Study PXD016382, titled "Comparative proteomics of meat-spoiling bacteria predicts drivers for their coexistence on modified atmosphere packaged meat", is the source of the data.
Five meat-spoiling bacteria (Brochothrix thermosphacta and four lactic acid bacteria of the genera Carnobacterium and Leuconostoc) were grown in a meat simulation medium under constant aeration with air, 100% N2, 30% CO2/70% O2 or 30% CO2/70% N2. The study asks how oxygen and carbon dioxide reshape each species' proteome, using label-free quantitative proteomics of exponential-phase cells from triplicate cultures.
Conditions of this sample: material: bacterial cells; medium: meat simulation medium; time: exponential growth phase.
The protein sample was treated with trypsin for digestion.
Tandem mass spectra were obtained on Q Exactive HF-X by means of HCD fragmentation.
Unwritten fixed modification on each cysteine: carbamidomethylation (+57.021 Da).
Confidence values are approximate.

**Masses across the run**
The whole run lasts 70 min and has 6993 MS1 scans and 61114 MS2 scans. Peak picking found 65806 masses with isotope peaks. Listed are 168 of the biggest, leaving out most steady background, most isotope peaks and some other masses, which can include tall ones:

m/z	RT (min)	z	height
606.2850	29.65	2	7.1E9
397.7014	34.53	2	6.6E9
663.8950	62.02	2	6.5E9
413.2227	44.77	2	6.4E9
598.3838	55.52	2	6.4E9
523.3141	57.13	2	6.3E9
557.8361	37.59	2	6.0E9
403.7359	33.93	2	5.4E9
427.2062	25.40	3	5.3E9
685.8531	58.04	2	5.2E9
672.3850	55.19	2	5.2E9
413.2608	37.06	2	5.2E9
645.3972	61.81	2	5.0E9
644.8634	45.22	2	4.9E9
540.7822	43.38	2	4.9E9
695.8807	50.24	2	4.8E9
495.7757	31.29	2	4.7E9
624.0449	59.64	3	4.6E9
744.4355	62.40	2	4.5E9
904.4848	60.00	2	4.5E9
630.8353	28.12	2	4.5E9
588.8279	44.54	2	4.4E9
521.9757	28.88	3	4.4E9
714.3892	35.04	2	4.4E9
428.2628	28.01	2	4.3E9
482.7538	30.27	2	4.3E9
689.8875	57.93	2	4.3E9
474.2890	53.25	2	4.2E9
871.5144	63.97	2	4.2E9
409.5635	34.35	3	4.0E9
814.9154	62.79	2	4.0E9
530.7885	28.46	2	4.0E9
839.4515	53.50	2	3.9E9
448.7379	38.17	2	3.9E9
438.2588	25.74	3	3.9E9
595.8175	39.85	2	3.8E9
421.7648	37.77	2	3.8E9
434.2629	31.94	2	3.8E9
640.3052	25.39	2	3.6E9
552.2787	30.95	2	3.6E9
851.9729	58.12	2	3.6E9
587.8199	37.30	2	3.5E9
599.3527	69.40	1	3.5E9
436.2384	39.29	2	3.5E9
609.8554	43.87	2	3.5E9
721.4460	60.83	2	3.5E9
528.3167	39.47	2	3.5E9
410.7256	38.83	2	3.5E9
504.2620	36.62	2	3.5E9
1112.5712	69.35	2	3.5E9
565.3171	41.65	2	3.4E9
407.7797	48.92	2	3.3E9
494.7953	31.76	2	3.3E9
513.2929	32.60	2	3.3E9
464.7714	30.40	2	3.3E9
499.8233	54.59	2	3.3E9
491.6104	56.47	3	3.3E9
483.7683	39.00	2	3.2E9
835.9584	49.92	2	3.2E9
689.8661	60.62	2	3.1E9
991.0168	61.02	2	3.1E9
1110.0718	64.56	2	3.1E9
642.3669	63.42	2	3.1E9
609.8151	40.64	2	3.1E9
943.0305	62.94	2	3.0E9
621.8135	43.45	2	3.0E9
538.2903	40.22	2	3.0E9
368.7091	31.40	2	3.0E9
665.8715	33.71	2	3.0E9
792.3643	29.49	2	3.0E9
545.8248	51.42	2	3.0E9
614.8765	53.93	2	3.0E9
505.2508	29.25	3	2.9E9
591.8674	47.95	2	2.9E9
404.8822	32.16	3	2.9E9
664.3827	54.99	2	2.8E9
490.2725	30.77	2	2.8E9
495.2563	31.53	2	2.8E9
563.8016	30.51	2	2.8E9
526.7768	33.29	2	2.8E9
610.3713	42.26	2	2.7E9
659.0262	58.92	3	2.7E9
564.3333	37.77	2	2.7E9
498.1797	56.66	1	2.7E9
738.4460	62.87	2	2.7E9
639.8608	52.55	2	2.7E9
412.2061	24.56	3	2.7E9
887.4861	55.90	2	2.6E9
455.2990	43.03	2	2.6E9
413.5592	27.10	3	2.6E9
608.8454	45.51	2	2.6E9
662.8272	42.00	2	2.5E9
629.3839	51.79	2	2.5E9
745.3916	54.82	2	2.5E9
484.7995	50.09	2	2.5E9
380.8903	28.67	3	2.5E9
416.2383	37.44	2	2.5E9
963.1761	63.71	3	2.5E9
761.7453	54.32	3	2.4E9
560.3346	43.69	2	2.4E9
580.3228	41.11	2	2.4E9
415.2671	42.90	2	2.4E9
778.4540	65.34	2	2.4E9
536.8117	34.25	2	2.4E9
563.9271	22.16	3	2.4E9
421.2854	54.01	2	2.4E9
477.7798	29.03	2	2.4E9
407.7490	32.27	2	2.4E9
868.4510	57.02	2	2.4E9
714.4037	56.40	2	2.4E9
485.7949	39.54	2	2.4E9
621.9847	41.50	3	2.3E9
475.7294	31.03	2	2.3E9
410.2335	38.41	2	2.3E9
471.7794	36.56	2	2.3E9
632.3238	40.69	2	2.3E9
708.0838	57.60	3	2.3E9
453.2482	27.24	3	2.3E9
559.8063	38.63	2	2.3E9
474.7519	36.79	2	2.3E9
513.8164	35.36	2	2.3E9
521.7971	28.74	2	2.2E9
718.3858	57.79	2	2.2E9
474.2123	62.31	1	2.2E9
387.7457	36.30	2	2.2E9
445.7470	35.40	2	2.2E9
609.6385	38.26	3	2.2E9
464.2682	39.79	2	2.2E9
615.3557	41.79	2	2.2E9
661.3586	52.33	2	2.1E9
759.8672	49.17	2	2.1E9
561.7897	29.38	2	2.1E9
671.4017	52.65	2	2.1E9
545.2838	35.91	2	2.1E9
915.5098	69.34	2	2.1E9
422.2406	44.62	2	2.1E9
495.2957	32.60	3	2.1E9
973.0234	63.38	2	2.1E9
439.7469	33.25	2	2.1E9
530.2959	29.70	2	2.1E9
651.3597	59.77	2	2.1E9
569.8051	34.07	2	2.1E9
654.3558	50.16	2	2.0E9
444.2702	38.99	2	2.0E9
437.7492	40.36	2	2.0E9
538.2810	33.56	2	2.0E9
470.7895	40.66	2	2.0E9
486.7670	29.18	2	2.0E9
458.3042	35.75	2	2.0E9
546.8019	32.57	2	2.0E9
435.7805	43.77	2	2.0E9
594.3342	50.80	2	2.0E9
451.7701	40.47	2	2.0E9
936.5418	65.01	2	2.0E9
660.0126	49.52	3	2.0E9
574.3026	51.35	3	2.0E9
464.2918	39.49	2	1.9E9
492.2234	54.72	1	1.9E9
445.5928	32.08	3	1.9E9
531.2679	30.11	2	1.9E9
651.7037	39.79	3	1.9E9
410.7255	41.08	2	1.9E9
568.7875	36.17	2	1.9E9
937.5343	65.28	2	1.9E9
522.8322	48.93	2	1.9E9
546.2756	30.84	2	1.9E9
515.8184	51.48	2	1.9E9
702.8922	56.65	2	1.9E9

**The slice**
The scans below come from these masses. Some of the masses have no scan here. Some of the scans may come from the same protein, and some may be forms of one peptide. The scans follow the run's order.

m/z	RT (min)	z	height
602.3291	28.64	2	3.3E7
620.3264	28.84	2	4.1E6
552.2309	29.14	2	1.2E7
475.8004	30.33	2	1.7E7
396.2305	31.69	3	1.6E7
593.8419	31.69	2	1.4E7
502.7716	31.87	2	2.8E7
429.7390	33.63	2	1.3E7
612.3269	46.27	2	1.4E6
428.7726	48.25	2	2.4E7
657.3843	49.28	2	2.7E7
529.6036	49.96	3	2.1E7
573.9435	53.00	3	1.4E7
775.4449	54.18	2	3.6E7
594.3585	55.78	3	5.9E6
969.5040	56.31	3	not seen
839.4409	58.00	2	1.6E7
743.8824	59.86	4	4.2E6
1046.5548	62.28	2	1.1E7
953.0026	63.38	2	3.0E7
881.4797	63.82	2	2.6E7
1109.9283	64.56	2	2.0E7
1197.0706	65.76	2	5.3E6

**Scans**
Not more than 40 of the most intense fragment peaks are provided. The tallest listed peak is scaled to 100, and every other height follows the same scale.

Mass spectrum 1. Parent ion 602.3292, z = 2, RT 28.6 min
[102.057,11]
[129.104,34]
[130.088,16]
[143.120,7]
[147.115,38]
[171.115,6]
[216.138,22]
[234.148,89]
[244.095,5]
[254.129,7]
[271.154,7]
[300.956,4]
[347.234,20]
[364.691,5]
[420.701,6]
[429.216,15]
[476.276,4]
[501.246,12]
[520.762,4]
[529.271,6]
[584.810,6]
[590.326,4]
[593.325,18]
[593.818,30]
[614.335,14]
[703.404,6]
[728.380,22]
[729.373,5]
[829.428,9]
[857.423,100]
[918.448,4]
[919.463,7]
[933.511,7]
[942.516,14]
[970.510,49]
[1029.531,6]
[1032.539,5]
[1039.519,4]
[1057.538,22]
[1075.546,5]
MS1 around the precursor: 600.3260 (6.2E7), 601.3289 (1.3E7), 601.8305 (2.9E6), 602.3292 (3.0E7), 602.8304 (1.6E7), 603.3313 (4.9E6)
Match: NRTELNEISK (0.99)
Peaks accounted for: 102.06 [imm E] | 129.10 [y1-H2O] | 130.09 [y1-NH3] | 147.12 [y1] | 216.14 [y2-H2O] | 234.15 [y2] | 244.10 [internal NE] | 254.13 [b2-NH3] | 271.15 [b2] | 347.23 [y3] | 364.69 [b6(2+)] | 420.70 [b7-NH3(2+)] | 429.22 [b7(2+)] | 476.28 [y4] | 501.25 [b4] | 520.76 [b9-NH3(2+)] | 529.27 [b9(2+)] | 590.33 [y5] | 593.33 [p-H2O(2+)] | 593.82 [p-NH3(2+)] | 614.34 [b5] | 703.40 [y6] | 728.38 [b6] | 829.43 [a7] | 857.42 [b7] | 933.51 [y8] | 942.52 [a8] | 970.51 [b8] | 1039.52 [b9-H2O] | 1057.54 [b9]

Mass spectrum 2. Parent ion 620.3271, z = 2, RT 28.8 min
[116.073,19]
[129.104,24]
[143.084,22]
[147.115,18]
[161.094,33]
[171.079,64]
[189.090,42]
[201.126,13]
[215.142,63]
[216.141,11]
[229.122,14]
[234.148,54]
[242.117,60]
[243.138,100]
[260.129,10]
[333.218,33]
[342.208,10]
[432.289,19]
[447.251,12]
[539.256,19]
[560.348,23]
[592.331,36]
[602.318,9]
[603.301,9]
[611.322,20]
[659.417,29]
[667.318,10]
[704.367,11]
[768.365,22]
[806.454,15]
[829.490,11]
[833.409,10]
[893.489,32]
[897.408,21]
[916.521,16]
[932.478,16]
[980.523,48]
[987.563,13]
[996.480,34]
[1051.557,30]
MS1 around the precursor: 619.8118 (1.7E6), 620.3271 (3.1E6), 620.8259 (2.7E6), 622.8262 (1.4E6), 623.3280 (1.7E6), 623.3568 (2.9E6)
Match: STASSM[+15.9949]VQVVSK (0.99)
Peaks accounted for: 129.10 [y1-H2O] | 147.12 [y1] | 161.09 [a2] | 171.08 [b2-H2O] | 189.09 [b2] | 234.15 [y2] | 242.12 [b3-H2O] | 260.13 [b3] | 333.22 [y3] | 432.29 [y4] | 447.25 [y8(2+)] | 560.35 [y5] | 611.32 [p-H2O(2+)] | 659.42 [y6] | 806.45 [y7] | 829.49 [y8-CH4SO] | 893.49 [y8] | 916.52 [y9-CH4SO] | 980.52 [y9] | 987.56 [y10-CH4SO] | 1051.56 [y10]

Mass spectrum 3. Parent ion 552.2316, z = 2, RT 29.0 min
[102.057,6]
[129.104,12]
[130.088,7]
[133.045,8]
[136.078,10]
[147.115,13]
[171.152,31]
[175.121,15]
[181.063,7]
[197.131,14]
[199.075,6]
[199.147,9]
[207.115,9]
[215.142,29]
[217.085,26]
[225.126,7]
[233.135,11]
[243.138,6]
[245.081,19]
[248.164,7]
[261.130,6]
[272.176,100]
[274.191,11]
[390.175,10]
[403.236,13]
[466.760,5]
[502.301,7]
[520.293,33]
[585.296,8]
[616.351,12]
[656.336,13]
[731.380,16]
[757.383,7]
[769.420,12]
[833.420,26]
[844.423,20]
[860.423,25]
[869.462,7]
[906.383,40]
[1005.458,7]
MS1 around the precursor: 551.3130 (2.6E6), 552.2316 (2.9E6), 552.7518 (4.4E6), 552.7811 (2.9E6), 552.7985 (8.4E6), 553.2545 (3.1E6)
Match: ELCEDYM[+15.9949]K (0.90)
Peaks accounted for: 102.06 [a1] | 130.09 [y1-NH3] | 136.08 [imm Y] | 147.12 [y1] | 215.14 [a2] | 225.13 [b2-H2O] | 243.14 [b2]

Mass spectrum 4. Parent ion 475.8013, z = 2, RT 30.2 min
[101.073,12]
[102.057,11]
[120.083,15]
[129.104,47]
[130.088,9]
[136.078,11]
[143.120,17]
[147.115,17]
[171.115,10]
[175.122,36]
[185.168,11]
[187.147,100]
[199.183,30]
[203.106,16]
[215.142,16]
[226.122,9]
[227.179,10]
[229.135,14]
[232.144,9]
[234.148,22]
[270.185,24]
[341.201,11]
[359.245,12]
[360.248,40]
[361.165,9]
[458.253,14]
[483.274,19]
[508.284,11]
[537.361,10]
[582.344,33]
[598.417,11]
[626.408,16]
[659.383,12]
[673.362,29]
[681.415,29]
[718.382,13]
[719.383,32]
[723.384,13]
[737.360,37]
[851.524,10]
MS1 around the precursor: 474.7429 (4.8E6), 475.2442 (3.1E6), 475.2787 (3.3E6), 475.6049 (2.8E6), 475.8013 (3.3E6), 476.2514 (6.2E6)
Match: VGIVVAAHGK (0.99)
Peaks accounted for: 129.10 [a2] | 130.09 [y1-NH3] | 147.12 [y1] | 270.19 [b3] | 341.20 [y3] | 483.27 [y5] | 582.34 [y6] | 681.42 [y7] | 851.52 [y9]

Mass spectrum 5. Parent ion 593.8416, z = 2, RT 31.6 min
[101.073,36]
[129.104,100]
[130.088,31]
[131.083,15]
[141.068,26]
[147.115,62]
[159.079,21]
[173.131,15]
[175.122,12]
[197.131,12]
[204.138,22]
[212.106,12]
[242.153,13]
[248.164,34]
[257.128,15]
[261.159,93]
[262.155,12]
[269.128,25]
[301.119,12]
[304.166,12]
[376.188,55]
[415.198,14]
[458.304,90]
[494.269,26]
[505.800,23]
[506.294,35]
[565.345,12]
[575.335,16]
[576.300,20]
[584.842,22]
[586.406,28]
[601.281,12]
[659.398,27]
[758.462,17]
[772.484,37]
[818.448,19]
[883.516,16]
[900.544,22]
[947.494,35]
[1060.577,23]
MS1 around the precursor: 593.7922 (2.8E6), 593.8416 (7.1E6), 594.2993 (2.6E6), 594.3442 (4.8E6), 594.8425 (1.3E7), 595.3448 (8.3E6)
Match: GTQQWKPLTK (0.99)
Peaks accounted for: 101.07 [imm Q] | 129.10 [y1-H2O] | 130.09 [y1-NH3] | 131.08 [a2] | 141.07 [b2-H2O] | 147.12 [y1] | 159.08 [b2] | 248.16 [y2] | 257.13 [internal QQ] | 269.13 [b3-H2O] | 415.20 [b4] | 458.30 [y4] | 505.80 [y8-H2O(2+)] | 506.29 [y8-NH3(2+)] | 584.84 [p-H2O(2+)] | 586.41 [y5] | 601.28 [b5] | 772.48 [y6] | 883.52 [y7-NH3] | 900.54 [y7]

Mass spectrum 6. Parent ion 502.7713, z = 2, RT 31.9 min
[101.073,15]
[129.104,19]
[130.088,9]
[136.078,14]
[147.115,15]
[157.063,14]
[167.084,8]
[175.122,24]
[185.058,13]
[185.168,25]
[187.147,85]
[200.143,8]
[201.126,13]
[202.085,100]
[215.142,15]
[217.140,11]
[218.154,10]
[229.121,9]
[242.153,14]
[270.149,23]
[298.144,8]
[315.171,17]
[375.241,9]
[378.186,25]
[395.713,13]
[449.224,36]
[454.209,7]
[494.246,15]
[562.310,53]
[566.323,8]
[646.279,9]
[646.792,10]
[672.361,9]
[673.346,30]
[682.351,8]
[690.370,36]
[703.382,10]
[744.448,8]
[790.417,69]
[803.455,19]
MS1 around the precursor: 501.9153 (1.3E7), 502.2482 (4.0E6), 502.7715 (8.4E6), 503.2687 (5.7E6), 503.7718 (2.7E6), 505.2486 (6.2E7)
Match: SNIQLACAK (0.99)
Peaks accounted for: 101.07 [imm Q] | 129.10 [y1-H2O] | 130.09 [y1-NH3] | 147.12 [y1] | 185.06 [b2-NH3] | 200.14 [y2-H2O] | 201.13 [y2-NH3] | 202.09 [b2] | 218.15 [y2] | 242.15 [internal IQ] | 298.14 [b3-NH3] | 315.17 [b3] | 378.19 [y3] | 449.22 [y4] | 562.31 [y5] | 673.35 [y6-NH3] | 690.37 [y6] | 803.46 [y7]

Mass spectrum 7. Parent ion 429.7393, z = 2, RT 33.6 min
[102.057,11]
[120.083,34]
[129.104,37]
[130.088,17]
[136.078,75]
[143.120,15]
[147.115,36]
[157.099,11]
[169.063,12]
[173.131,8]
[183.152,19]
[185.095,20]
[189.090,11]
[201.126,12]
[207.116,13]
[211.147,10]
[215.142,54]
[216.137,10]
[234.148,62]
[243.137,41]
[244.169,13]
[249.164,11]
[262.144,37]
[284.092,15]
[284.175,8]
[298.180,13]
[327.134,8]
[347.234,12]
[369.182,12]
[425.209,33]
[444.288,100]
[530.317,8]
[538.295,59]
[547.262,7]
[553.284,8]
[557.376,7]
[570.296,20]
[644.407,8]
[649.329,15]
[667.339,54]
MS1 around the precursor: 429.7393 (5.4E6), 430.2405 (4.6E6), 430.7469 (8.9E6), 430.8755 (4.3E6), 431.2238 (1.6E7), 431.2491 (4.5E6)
Match: EGDLPISK (0.99)
Peaks accounted for: 102.06 [a1] | 129.10 [y1-H2O] | 130.09 [y1-NH3] | 147.12 [y1] | 169.06 [b2-H2O] | 216.14 [y2-H2O] | 234.15 [y2] | 284.09 [b3-H2O] | 298.18 [internal PIS] | 347.23 [y3] | 444.29 [y4] | 557.38 [y5]

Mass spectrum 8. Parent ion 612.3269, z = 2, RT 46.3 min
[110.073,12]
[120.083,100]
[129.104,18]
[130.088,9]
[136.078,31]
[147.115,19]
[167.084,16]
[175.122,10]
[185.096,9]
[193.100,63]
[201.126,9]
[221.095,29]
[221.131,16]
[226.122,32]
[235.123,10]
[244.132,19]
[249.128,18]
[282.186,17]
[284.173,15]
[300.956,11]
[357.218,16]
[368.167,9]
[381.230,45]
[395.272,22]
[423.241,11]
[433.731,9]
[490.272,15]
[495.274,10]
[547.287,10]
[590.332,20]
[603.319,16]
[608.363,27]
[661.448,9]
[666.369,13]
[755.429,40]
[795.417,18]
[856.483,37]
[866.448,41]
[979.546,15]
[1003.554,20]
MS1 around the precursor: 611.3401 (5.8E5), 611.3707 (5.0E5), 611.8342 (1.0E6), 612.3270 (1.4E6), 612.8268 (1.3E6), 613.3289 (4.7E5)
Match: GYFTFINPHK (0.90)
Peaks accounted for: 110.07 [imm H] | 120.08 [imm F] | 129.10 [y1-H2O] | 130.09 [y1-NH3] | 136.08 [imm Y] | 147.12 [y1] | 193.10 [a2] | 221.10 [b2] | 221.13 [internal FT-CO] | 235.12 [internal PH] | 249.13 [internal FT] | 284.17 [y2] | 368.17 [b3] | 381.23 [y3] | 495.27 [y4] | 603.32 [p-H2O(2+)] | 608.36 [y5] | 755.43 [y6] | 856.48 [y7] | 1003.55 [y8]

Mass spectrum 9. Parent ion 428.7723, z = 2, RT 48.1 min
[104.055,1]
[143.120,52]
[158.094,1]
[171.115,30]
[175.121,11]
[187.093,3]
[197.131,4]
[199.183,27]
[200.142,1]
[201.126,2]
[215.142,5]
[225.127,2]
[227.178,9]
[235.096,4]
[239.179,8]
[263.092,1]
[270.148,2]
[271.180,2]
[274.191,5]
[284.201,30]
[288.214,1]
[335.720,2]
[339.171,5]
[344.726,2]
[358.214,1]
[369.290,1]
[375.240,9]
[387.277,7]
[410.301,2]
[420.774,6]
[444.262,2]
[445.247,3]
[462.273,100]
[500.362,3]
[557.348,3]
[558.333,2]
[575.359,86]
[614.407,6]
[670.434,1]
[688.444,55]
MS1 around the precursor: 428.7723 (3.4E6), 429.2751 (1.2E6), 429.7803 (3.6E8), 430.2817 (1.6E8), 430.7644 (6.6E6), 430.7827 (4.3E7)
Match: ELNLLVR (0.90)
Peaks accounted for: 158.09 [y1-NH3] | 175.12 [y1] | 215.14 [a2] | 225.13 [b2-H2O] | 274.19 [y2] | 339.17 [b3-H2O] | 387.28 [y3] | 500.36 [y4] | 614.41 [y5]

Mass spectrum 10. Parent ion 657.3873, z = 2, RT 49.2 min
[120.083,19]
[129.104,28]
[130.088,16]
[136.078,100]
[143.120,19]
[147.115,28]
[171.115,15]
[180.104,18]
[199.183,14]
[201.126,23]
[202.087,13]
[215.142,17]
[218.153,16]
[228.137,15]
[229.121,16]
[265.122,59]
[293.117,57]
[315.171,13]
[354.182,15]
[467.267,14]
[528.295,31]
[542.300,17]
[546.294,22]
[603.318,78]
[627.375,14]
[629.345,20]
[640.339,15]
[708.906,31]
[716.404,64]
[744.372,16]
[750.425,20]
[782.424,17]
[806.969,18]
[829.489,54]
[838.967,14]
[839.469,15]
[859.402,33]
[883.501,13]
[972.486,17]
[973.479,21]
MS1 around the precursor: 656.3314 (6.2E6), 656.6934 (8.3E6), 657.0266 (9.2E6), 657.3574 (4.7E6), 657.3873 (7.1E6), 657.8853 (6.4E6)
Match: GLNSLIIGPTGSGK (0.90)
Peaks accounted for: 129.10 [y1-H2O] | 130.09 [y1-NH3] | 143.12 [a2] | 147.12 [y1] | 171.12 [b2] | 202.09 [internal GSG] | 315.17 [internal LNS] | 354.18 [b4-H2O] | 467.27 [b5-H2O] | 546.29 [y6] | 603.32 [y7] | 716.40 [y8] | 829.49 [y9]
Another precursor seems to contribute: DLLKNEGIIIDDTPQGAR (3+), giving 229.12 [b2] | 528.30 [y5] | 629.35 [y6] | 744.37 [y7] | 859.40 [y8] | 883.50 [b8] | 972.49 [y9]

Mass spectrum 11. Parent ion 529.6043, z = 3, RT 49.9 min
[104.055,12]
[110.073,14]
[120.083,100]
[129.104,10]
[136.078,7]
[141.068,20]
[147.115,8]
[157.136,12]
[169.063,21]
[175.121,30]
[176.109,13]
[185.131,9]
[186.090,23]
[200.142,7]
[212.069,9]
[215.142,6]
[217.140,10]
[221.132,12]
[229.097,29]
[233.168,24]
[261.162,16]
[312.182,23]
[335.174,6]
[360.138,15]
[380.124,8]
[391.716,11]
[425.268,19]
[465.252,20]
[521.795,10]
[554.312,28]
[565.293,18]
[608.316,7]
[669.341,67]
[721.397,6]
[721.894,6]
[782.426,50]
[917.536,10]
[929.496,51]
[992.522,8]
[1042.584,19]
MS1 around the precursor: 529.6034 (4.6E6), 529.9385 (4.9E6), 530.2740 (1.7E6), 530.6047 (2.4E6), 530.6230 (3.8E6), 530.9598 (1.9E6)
Match: ANNNMLFLDEIHR (0.99)
Peaks accounted for: 104.06 [imm M] | 110.07 [imm H] | 120.08 [imm F] | 169.06 [b2-NH3] | 175.12 [y1] | 186.09 [b2] | 229.10 [internal NN] | 233.17 [internal LF-CO] | 261.16 [internal LF] | 312.18 [y2] | 335.17 [y5(2+)] | 360.14 [internal NNM] | 391.72 [y6(2+)] | 425.27 [y3] | 465.25 [y7(2+)] | 521.80 [y8(2+)] | 554.31 [y4] | 669.34 [y5] | 782.43 [y6] | 929.50 [y7] | 1042.58 [y8]

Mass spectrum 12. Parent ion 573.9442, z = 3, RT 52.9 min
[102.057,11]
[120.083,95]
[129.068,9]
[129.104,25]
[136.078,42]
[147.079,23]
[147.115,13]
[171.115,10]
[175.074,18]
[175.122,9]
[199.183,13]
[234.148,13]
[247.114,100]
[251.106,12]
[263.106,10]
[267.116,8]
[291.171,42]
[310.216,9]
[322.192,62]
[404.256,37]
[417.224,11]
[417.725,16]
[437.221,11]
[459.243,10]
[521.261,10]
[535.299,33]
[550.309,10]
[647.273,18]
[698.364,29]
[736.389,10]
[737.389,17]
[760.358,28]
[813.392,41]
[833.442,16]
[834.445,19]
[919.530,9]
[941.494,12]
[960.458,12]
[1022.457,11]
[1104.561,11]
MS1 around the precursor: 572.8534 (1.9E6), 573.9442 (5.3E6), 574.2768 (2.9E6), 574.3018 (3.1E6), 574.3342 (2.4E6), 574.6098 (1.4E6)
Match: SSNDKDLFDYMIGSK (0.99)
Peaks accounted for: 120.08 [imm F] | 129.10 [y1-H2O] | 136.08 [imm Y] | 147.08 [a2] | 147.12 [y1] | 171.12 [internal IG] | 175.07 [b2] | 234.15 [y2] | 263.11 [internal FD] | 291.17 [y3] | 404.26 [y4] | 535.30 [y5] | 647.27 [b6] | 698.36 [y6] | 760.36 [b7] | 813.39 [y7] | 960.46 [y8] | 1022.46 [b9]

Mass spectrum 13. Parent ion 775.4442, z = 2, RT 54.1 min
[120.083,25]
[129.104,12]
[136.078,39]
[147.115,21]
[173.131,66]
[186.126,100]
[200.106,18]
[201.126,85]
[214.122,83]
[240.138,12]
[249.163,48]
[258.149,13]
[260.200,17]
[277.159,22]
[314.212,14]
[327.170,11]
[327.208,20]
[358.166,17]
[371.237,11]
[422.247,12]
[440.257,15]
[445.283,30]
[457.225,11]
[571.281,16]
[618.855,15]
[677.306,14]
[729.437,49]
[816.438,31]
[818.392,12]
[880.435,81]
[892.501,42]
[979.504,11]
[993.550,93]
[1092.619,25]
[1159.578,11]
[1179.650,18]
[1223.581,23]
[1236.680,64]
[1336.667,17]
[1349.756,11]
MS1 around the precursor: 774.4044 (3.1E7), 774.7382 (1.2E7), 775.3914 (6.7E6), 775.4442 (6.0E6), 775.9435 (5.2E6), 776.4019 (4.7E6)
Match: SLLGSVTYGNIGQLK (0.99)
Peaks accounted for: 129.10 [y1-H2O] | 136.08 [imm Y] | 147.12 [y1] | 173.13 [a2] | 201.13 [b2] | 240.14 [internal LGS-H2O] | 258.15 [internal LGS] | 260.20 [y2] | 314.21 [b3] | 371.24 [b4] | 440.26 [b5-H2O] | 445.28 [y4] | 729.44 [y7] | 892.50 [y8] | 993.55 [y9] | 1092.62 [y10] | 1179.65 [y11] | 1236.68 [y12] | 1349.76 [y13]

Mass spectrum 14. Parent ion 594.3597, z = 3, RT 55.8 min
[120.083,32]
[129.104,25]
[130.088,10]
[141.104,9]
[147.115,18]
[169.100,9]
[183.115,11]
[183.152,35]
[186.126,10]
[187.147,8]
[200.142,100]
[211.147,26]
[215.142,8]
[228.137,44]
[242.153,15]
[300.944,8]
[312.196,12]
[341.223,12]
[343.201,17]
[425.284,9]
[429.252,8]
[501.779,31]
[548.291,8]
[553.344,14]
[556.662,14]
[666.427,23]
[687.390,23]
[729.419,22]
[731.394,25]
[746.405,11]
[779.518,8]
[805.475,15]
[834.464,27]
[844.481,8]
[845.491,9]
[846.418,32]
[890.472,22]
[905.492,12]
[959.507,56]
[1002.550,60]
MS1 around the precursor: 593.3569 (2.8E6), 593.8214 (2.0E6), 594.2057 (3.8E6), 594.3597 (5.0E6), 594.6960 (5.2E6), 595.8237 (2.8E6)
Match: IPITIQLPAFSERPAK (0.99)
Peaks accounted for: 120.08 [imm F] | 129.10 [y1-H2O] | 130.09 [y1-NH3] | 147.12 [y1] | 183.15 [a2] | 200.14 [y2-H2O] | 211.15 [b2] | 312.20 [internal PIT] | 343.20 [internal TIQ] | 425.28 [b4] | 429.25 [internal LPAF] | 501.78 [y9(2+)] | 553.34 [internal PITIQ] | 556.66 [y15(3+)] | 666.43 [b6] | 687.39 [y6] | 729.42 [y13(2+)] | 779.52 [b7] | 834.46 [y7] | 905.49 [y8] | 1002.55 [y9]
Another precursor seems to contribute: NIIDELQWR (2+), giving 228.14 [b2] | 341.22 [b3] | 731.39 [y5] | 846.42 [y6] | 959.51 [y7]

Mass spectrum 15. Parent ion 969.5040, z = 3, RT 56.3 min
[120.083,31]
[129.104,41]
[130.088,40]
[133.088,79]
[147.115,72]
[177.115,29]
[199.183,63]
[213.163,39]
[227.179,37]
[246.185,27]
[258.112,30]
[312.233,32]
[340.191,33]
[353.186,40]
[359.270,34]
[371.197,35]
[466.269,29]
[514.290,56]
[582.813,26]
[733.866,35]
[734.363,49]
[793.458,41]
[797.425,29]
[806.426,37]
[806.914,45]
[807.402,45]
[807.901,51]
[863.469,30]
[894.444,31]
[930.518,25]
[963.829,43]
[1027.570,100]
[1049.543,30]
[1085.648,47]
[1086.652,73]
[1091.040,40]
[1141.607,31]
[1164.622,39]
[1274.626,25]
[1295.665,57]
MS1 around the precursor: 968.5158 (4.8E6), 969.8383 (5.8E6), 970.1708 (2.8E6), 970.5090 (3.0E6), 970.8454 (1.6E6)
Match: LLSANNIHSVDMPLEMNPHTAFDLVK (0.90)
Peaks accounted for: 120.08 [imm F] | 129.10 [y1-H2O] | 130.09 [y1-NH3] | 147.12 [y1] | 199.18 [a2] | 213.16 [internal LV] | 227.18 [b2] | 246.19 [y2] | 340.19 [internal PLE] | 359.27 [y3] | 514.29 [y9(2+)] | 582.81 [b11(2+)] | 793.46 [y7] | 797.43 [y14-H2O(2+)] | 806.43 [y14(2+)] | 930.52 [y8] | 963.83 [p-NH3(3+)] | 1027.57 [y9] | 1091.04 [y19(2+)] | 1141.61 [y10] | 1164.62 [b11] | 1274.63 [b23(2+)] | 1295.67 [b12]

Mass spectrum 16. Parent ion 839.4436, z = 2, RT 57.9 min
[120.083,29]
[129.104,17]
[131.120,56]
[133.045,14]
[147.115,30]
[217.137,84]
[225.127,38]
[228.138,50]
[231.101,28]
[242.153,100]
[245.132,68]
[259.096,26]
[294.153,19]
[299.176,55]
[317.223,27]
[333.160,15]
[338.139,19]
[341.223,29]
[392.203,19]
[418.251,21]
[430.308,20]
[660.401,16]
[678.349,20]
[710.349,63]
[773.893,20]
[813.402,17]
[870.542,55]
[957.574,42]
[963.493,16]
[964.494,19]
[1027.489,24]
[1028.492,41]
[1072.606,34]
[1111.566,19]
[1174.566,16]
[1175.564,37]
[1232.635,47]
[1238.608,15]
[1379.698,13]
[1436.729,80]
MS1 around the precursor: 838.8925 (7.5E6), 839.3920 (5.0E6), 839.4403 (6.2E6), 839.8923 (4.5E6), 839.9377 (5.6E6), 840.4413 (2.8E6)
Match: IQGFCDSPLTELGIK (0.99)
Peaks accounted for: 120.08 [imm F] | 129.10 [y1-H2O] | 133.05 [imm C(cam)] | 147.12 [y1] | 225.13 [b2-NH3] | 231.10 [internal TE] | 242.15 [b2] | 299.18 [b3] | 317.22 [y3] | 333.16 [internal QGF] | 430.31 [y4] | 660.40 [y6] | 710.35 [y13-NH3(2+)] | 773.89 [y14-H2O(2+)] | 870.54 [y8] | 957.57 [y9] | 1072.61 [y10] | 1232.64 [y11] | 1379.70 [y12] | 1436.73 [y13]

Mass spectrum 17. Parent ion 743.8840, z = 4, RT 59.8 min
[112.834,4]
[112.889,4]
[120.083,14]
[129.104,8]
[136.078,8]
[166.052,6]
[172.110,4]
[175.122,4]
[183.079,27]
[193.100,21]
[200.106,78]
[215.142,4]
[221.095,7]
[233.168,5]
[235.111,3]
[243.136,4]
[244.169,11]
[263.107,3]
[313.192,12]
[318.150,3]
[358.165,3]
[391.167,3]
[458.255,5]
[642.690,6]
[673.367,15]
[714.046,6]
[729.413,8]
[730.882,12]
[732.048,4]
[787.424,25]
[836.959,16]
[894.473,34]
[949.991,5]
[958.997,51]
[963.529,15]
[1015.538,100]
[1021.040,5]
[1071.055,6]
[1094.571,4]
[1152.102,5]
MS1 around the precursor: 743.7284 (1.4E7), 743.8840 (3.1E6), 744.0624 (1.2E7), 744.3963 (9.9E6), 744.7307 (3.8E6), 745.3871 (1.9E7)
Match: GYSTFLDFDPEELPEKDLLEFNKPK at M+1 (0.90)
Peaks accounted for: 120.08 [imm F] | 129.10 [y1-H2O] | 136.08 [imm Y] | 193.10 [a2] | 221.10 [b2] | 244.17 [y2] | 391.17 [b4-H2O] | 642.69 [y16(3+)] | 729.41 [y12(2+)] | 963.53 [y16(2+)] | 1021.04 [y17(2+)] | 1094.57 [y18(2+)] | 1152.10 [y19(2+)]

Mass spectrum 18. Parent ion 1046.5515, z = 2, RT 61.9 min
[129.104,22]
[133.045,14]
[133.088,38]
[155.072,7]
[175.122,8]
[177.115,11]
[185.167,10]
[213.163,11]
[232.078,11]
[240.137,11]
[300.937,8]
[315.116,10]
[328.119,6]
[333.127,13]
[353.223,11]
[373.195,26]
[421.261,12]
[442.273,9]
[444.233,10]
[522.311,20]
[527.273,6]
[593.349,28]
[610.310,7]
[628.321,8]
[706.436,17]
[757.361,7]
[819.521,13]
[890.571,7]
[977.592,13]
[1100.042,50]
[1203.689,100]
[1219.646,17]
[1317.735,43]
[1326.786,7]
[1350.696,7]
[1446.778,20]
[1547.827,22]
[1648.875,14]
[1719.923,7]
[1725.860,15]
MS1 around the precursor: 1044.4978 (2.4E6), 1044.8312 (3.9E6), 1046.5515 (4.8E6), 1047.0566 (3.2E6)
Match: IVCATTENPESALLATFVR (0.99)
Peaks accounted for: 133.05 [imm C(cam)] | 175.12 [y1] | 185.17 [a2] | 213.16 [b2] | 232.08 [internal CA] | 315.12 [internal CAT-H2O] | 333.13 [internal CAT] | 373.20 [b3] | 421.26 [y3] | 444.23 [b4] | 522.31 [y4] | 527.27 [b5-H2O] | 593.35 [y5] | 628.32 [b6-H2O] | 706.44 [y6] | 757.36 [b7-H2O] | 819.52 [y7] | 977.59 [y9] | 1203.69 [y11] | 1317.74 [y12] | 1446.78 [y13] | 1547.83 [y14] | 1648.88 [y15] | 1719.92 [y16]

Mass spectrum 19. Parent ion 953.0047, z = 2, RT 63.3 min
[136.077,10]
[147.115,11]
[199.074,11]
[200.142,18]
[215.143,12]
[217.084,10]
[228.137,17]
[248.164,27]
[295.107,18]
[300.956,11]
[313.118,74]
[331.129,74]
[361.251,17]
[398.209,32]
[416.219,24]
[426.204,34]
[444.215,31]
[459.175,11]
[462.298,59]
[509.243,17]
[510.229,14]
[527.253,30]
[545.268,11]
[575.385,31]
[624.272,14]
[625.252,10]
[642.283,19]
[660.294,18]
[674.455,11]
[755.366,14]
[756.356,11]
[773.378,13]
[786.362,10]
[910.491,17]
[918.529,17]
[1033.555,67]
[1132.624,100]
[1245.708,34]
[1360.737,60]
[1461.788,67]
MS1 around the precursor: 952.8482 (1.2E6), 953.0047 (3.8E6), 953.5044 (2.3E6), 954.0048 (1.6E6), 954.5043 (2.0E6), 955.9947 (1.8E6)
Match: ESNLTDIVDDEVITLTK (0.99)
Peaks accounted for: 147.12 [y1] | 199.07 [b2-H2O] | 200.14 [internal NL-CO] | 215.14 [internal LT] | 217.08 [b2] | 228.14 [internal NL] | 248.16 [y2] | 313.12 [b3-H2O] | 331.13 [b3] | 361.25 [y3] | 416.22 [a4] | 426.20 [b4-H2O] | 444.22 [b4] | 459.18 [internal VDDE] | 462.30 [y4] | 527.25 [b5-H2O] | 545.27 [b5] | 575.39 [y5] | 642.28 [b6-H2O] | 660.29 [b6] | 674.46 [y6] | 755.37 [b7-H2O] | 756.36 [b7-NH3] | 773.38 [b7] | 918.53 [y8] | 1033.56 [y9] | 1132.62 [y10] | 1245.71 [y11] | 1360.74 [y12] | 1461.79 [y13]

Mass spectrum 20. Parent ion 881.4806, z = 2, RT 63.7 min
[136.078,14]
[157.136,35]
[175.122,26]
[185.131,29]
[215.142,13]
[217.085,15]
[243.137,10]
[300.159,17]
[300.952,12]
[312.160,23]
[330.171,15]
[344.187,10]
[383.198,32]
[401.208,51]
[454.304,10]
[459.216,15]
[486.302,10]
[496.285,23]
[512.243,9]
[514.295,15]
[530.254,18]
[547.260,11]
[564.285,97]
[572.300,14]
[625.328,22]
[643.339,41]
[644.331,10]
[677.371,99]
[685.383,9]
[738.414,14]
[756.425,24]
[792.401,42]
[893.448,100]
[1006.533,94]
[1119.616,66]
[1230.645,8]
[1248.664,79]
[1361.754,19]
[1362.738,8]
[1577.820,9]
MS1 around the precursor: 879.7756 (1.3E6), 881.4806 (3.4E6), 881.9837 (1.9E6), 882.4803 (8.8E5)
Match: AIDTLELLTDLPYER (0.99)
Peaks accounted for: 136.08 [imm Y] | 157.14 [a2] | 175.12 [y1] | 185.13 [b2] | 215.14 [internal TL] | 217.09 [internal DT] | 243.14 [internal LE] | 300.16 [b3] | 312.16 [internal IDT-H2O] | 330.17 [internal IDT] | 344.19 [internal TLE] | 383.20 [b4-H2O] | 401.21 [b4] | 459.22 [internal DTLE] | 486.30 [a5] | 496.29 [b5-H2O] | 514.30 [b5] | 547.26 [y4-NH3] | 564.29 [y4] | 625.33 [b6-H2O] | 643.34 [b6] | 677.37 [y5] | 738.41 [b7-H2O] | 756.43 [b7] | 792.40 [y6] | 893.45 [y7] | 1006.53 [y8] | 1119.62 [y9] | 1230.65 [y10-H2O] | 1248.66 [y10] | 1361.75 [y11] | 1577.82 [y13]

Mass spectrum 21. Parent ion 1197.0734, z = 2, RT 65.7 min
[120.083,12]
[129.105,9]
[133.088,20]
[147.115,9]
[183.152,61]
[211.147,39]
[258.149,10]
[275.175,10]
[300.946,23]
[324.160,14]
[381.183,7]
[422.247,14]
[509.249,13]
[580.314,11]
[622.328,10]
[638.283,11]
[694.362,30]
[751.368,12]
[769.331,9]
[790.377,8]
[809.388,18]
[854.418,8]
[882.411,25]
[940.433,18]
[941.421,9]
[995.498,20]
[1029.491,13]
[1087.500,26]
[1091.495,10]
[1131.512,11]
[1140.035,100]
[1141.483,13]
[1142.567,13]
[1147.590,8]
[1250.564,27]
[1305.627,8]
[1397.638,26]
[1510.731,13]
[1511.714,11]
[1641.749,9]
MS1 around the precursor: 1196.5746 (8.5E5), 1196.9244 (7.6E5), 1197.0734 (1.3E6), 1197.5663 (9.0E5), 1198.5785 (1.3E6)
Match: LPPEGQEMLFYFMDNGTFQK at M+1 (0.99)
Peaks accounted for: 120.08 [imm F] | 129.11 [y1-H2O] | 147.12 [y1] | 183.15 [a2] | 211.15 [b2] | 258.15 [y2-NH3] | 275.18 [y2] | 324.16 [internal PPE] | 381.18 [internal PPEG] | 422.25 [y3] | 580.31 [y5] | 622.33 [b6] | 638.28 [internal PPEGQE] | 694.36 [y6] | 751.37 [b7] | 809.39 [y7] | 854.42 [a8] | 882.41 [b8] | 940.43 [y8] | 941.42 [y15-NH3(2+)] | 995.50 [b9] | 1087.50 [y9] | 1091.50 [y18(2+)] | 1131.51 [y19-NH3(2+)] | 1140.04 [y19(2+)] | 1142.57 [b10] | 1250.56 [y10] | 1305.63 [b11] | 1397.64 [y11] | 1510.73 [y12] | 1641.75 [y13]

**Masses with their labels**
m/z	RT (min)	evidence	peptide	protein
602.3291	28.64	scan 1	NRTELNEISK	Transcription antiterminator BglG (A0A7Z8G743)
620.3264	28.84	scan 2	STASSM[+15.9949]VQVVSK	Transcription antiterminator BglG (A0A7Z8G743)
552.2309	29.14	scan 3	ELCEDYM[+15.9949]K	Transcription antiterminator BglG (A0A7Z8G743)
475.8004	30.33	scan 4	VGIVVAAHGK	Transcription antiterminator BglG (A0A7Z8G743)
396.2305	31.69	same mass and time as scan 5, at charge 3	GTQQWKPLTK	Transcription antiterminator BglG (A0A7Z8G743)
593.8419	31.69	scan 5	GTQQWKPLTK	Transcription antiterminator BglG (A0A7Z8G743)
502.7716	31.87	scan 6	SNIQLACAK	Transcription antiterminator BglG (A0A7Z8G743)
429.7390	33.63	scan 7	EGDLPISK	Transcription antiterminator BglG (A0A7Z8G743)
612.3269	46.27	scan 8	GYFTFINPHK	Transcription antiterminator BglG (A0A7Z8G743)
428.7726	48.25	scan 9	ELNLLVR	Transcription antiterminator BglG (A0A7Z8G743)
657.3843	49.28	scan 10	GLNSLIIGPTGSGK	Transcription antiterminator BglG (A0A7Z8G743)
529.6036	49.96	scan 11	ANNNMLFLDEIHR	Transcription antiterminator BglG (A0A7Z8G743)
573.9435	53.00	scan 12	SSNDKDLFDYMIGSK	Transcription antiterminator BglG (A0A7Z8G743)
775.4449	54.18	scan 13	SLLGSVTYGNIGQLK	Transcription antiterminator BglG (A0A7Z8G743)
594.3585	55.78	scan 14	IPITIQLPAFSERPAK	Transcription antiterminator BglG (A0A7Z8G743)
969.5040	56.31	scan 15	LLSANNIHSVDMPLEMNPHTAFDLVK	Transcription antiterminator BglG (A0A7Z8G743)
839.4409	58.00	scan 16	IQGFCDSPLTELGIK	Histidine phosphatase family protein (A0AAW8R623)
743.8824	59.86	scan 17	GYSTFLDFDPEELPEKDLLEFNKPK at M+1	Transcription antiterminator BglG (A0A7Z8G743)
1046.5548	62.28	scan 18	IVCATTENPESALLATFVR	Transcription antiterminator BglG (A0A7Z8G743)
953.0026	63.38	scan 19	ESNLTDIVDDEVITLTK	Transcription antiterminator BglG (A0A7Z8G743)
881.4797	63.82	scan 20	AIDTLELLTDLPYER	Histidine phosphatase family protein (A0AAW8R623)
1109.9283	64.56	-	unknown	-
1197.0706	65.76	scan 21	LPPEGQEMLFYFMDNGTFQK at M+1	Transcription antiterminator BglG (A0A7Z8G743)

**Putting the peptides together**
- Scans 1, 2, 3, 4, 5, 6, 7, 8, 9, 10, 11, 12, 13, 14, 15, 17, 18, 19 and 21: 19 peptides of Transcription antiterminator BglG (CKN69_00585, A0A7Z8G743). These scans cover residues 48-54, 72-81, 105-119, 139-152, 216-248, 262-280, 282-297, 327-350, 383-392, 467-483, 518-525, 582-629, 702-726 and 833-850 of its 945 residues.
- Scans 16 and 20: 2 peptides of Histidine phosphatase family protein (MX635_02135, A0AAW8R623). These scans cover residues 20-34 and 61-75 of its 196 residues.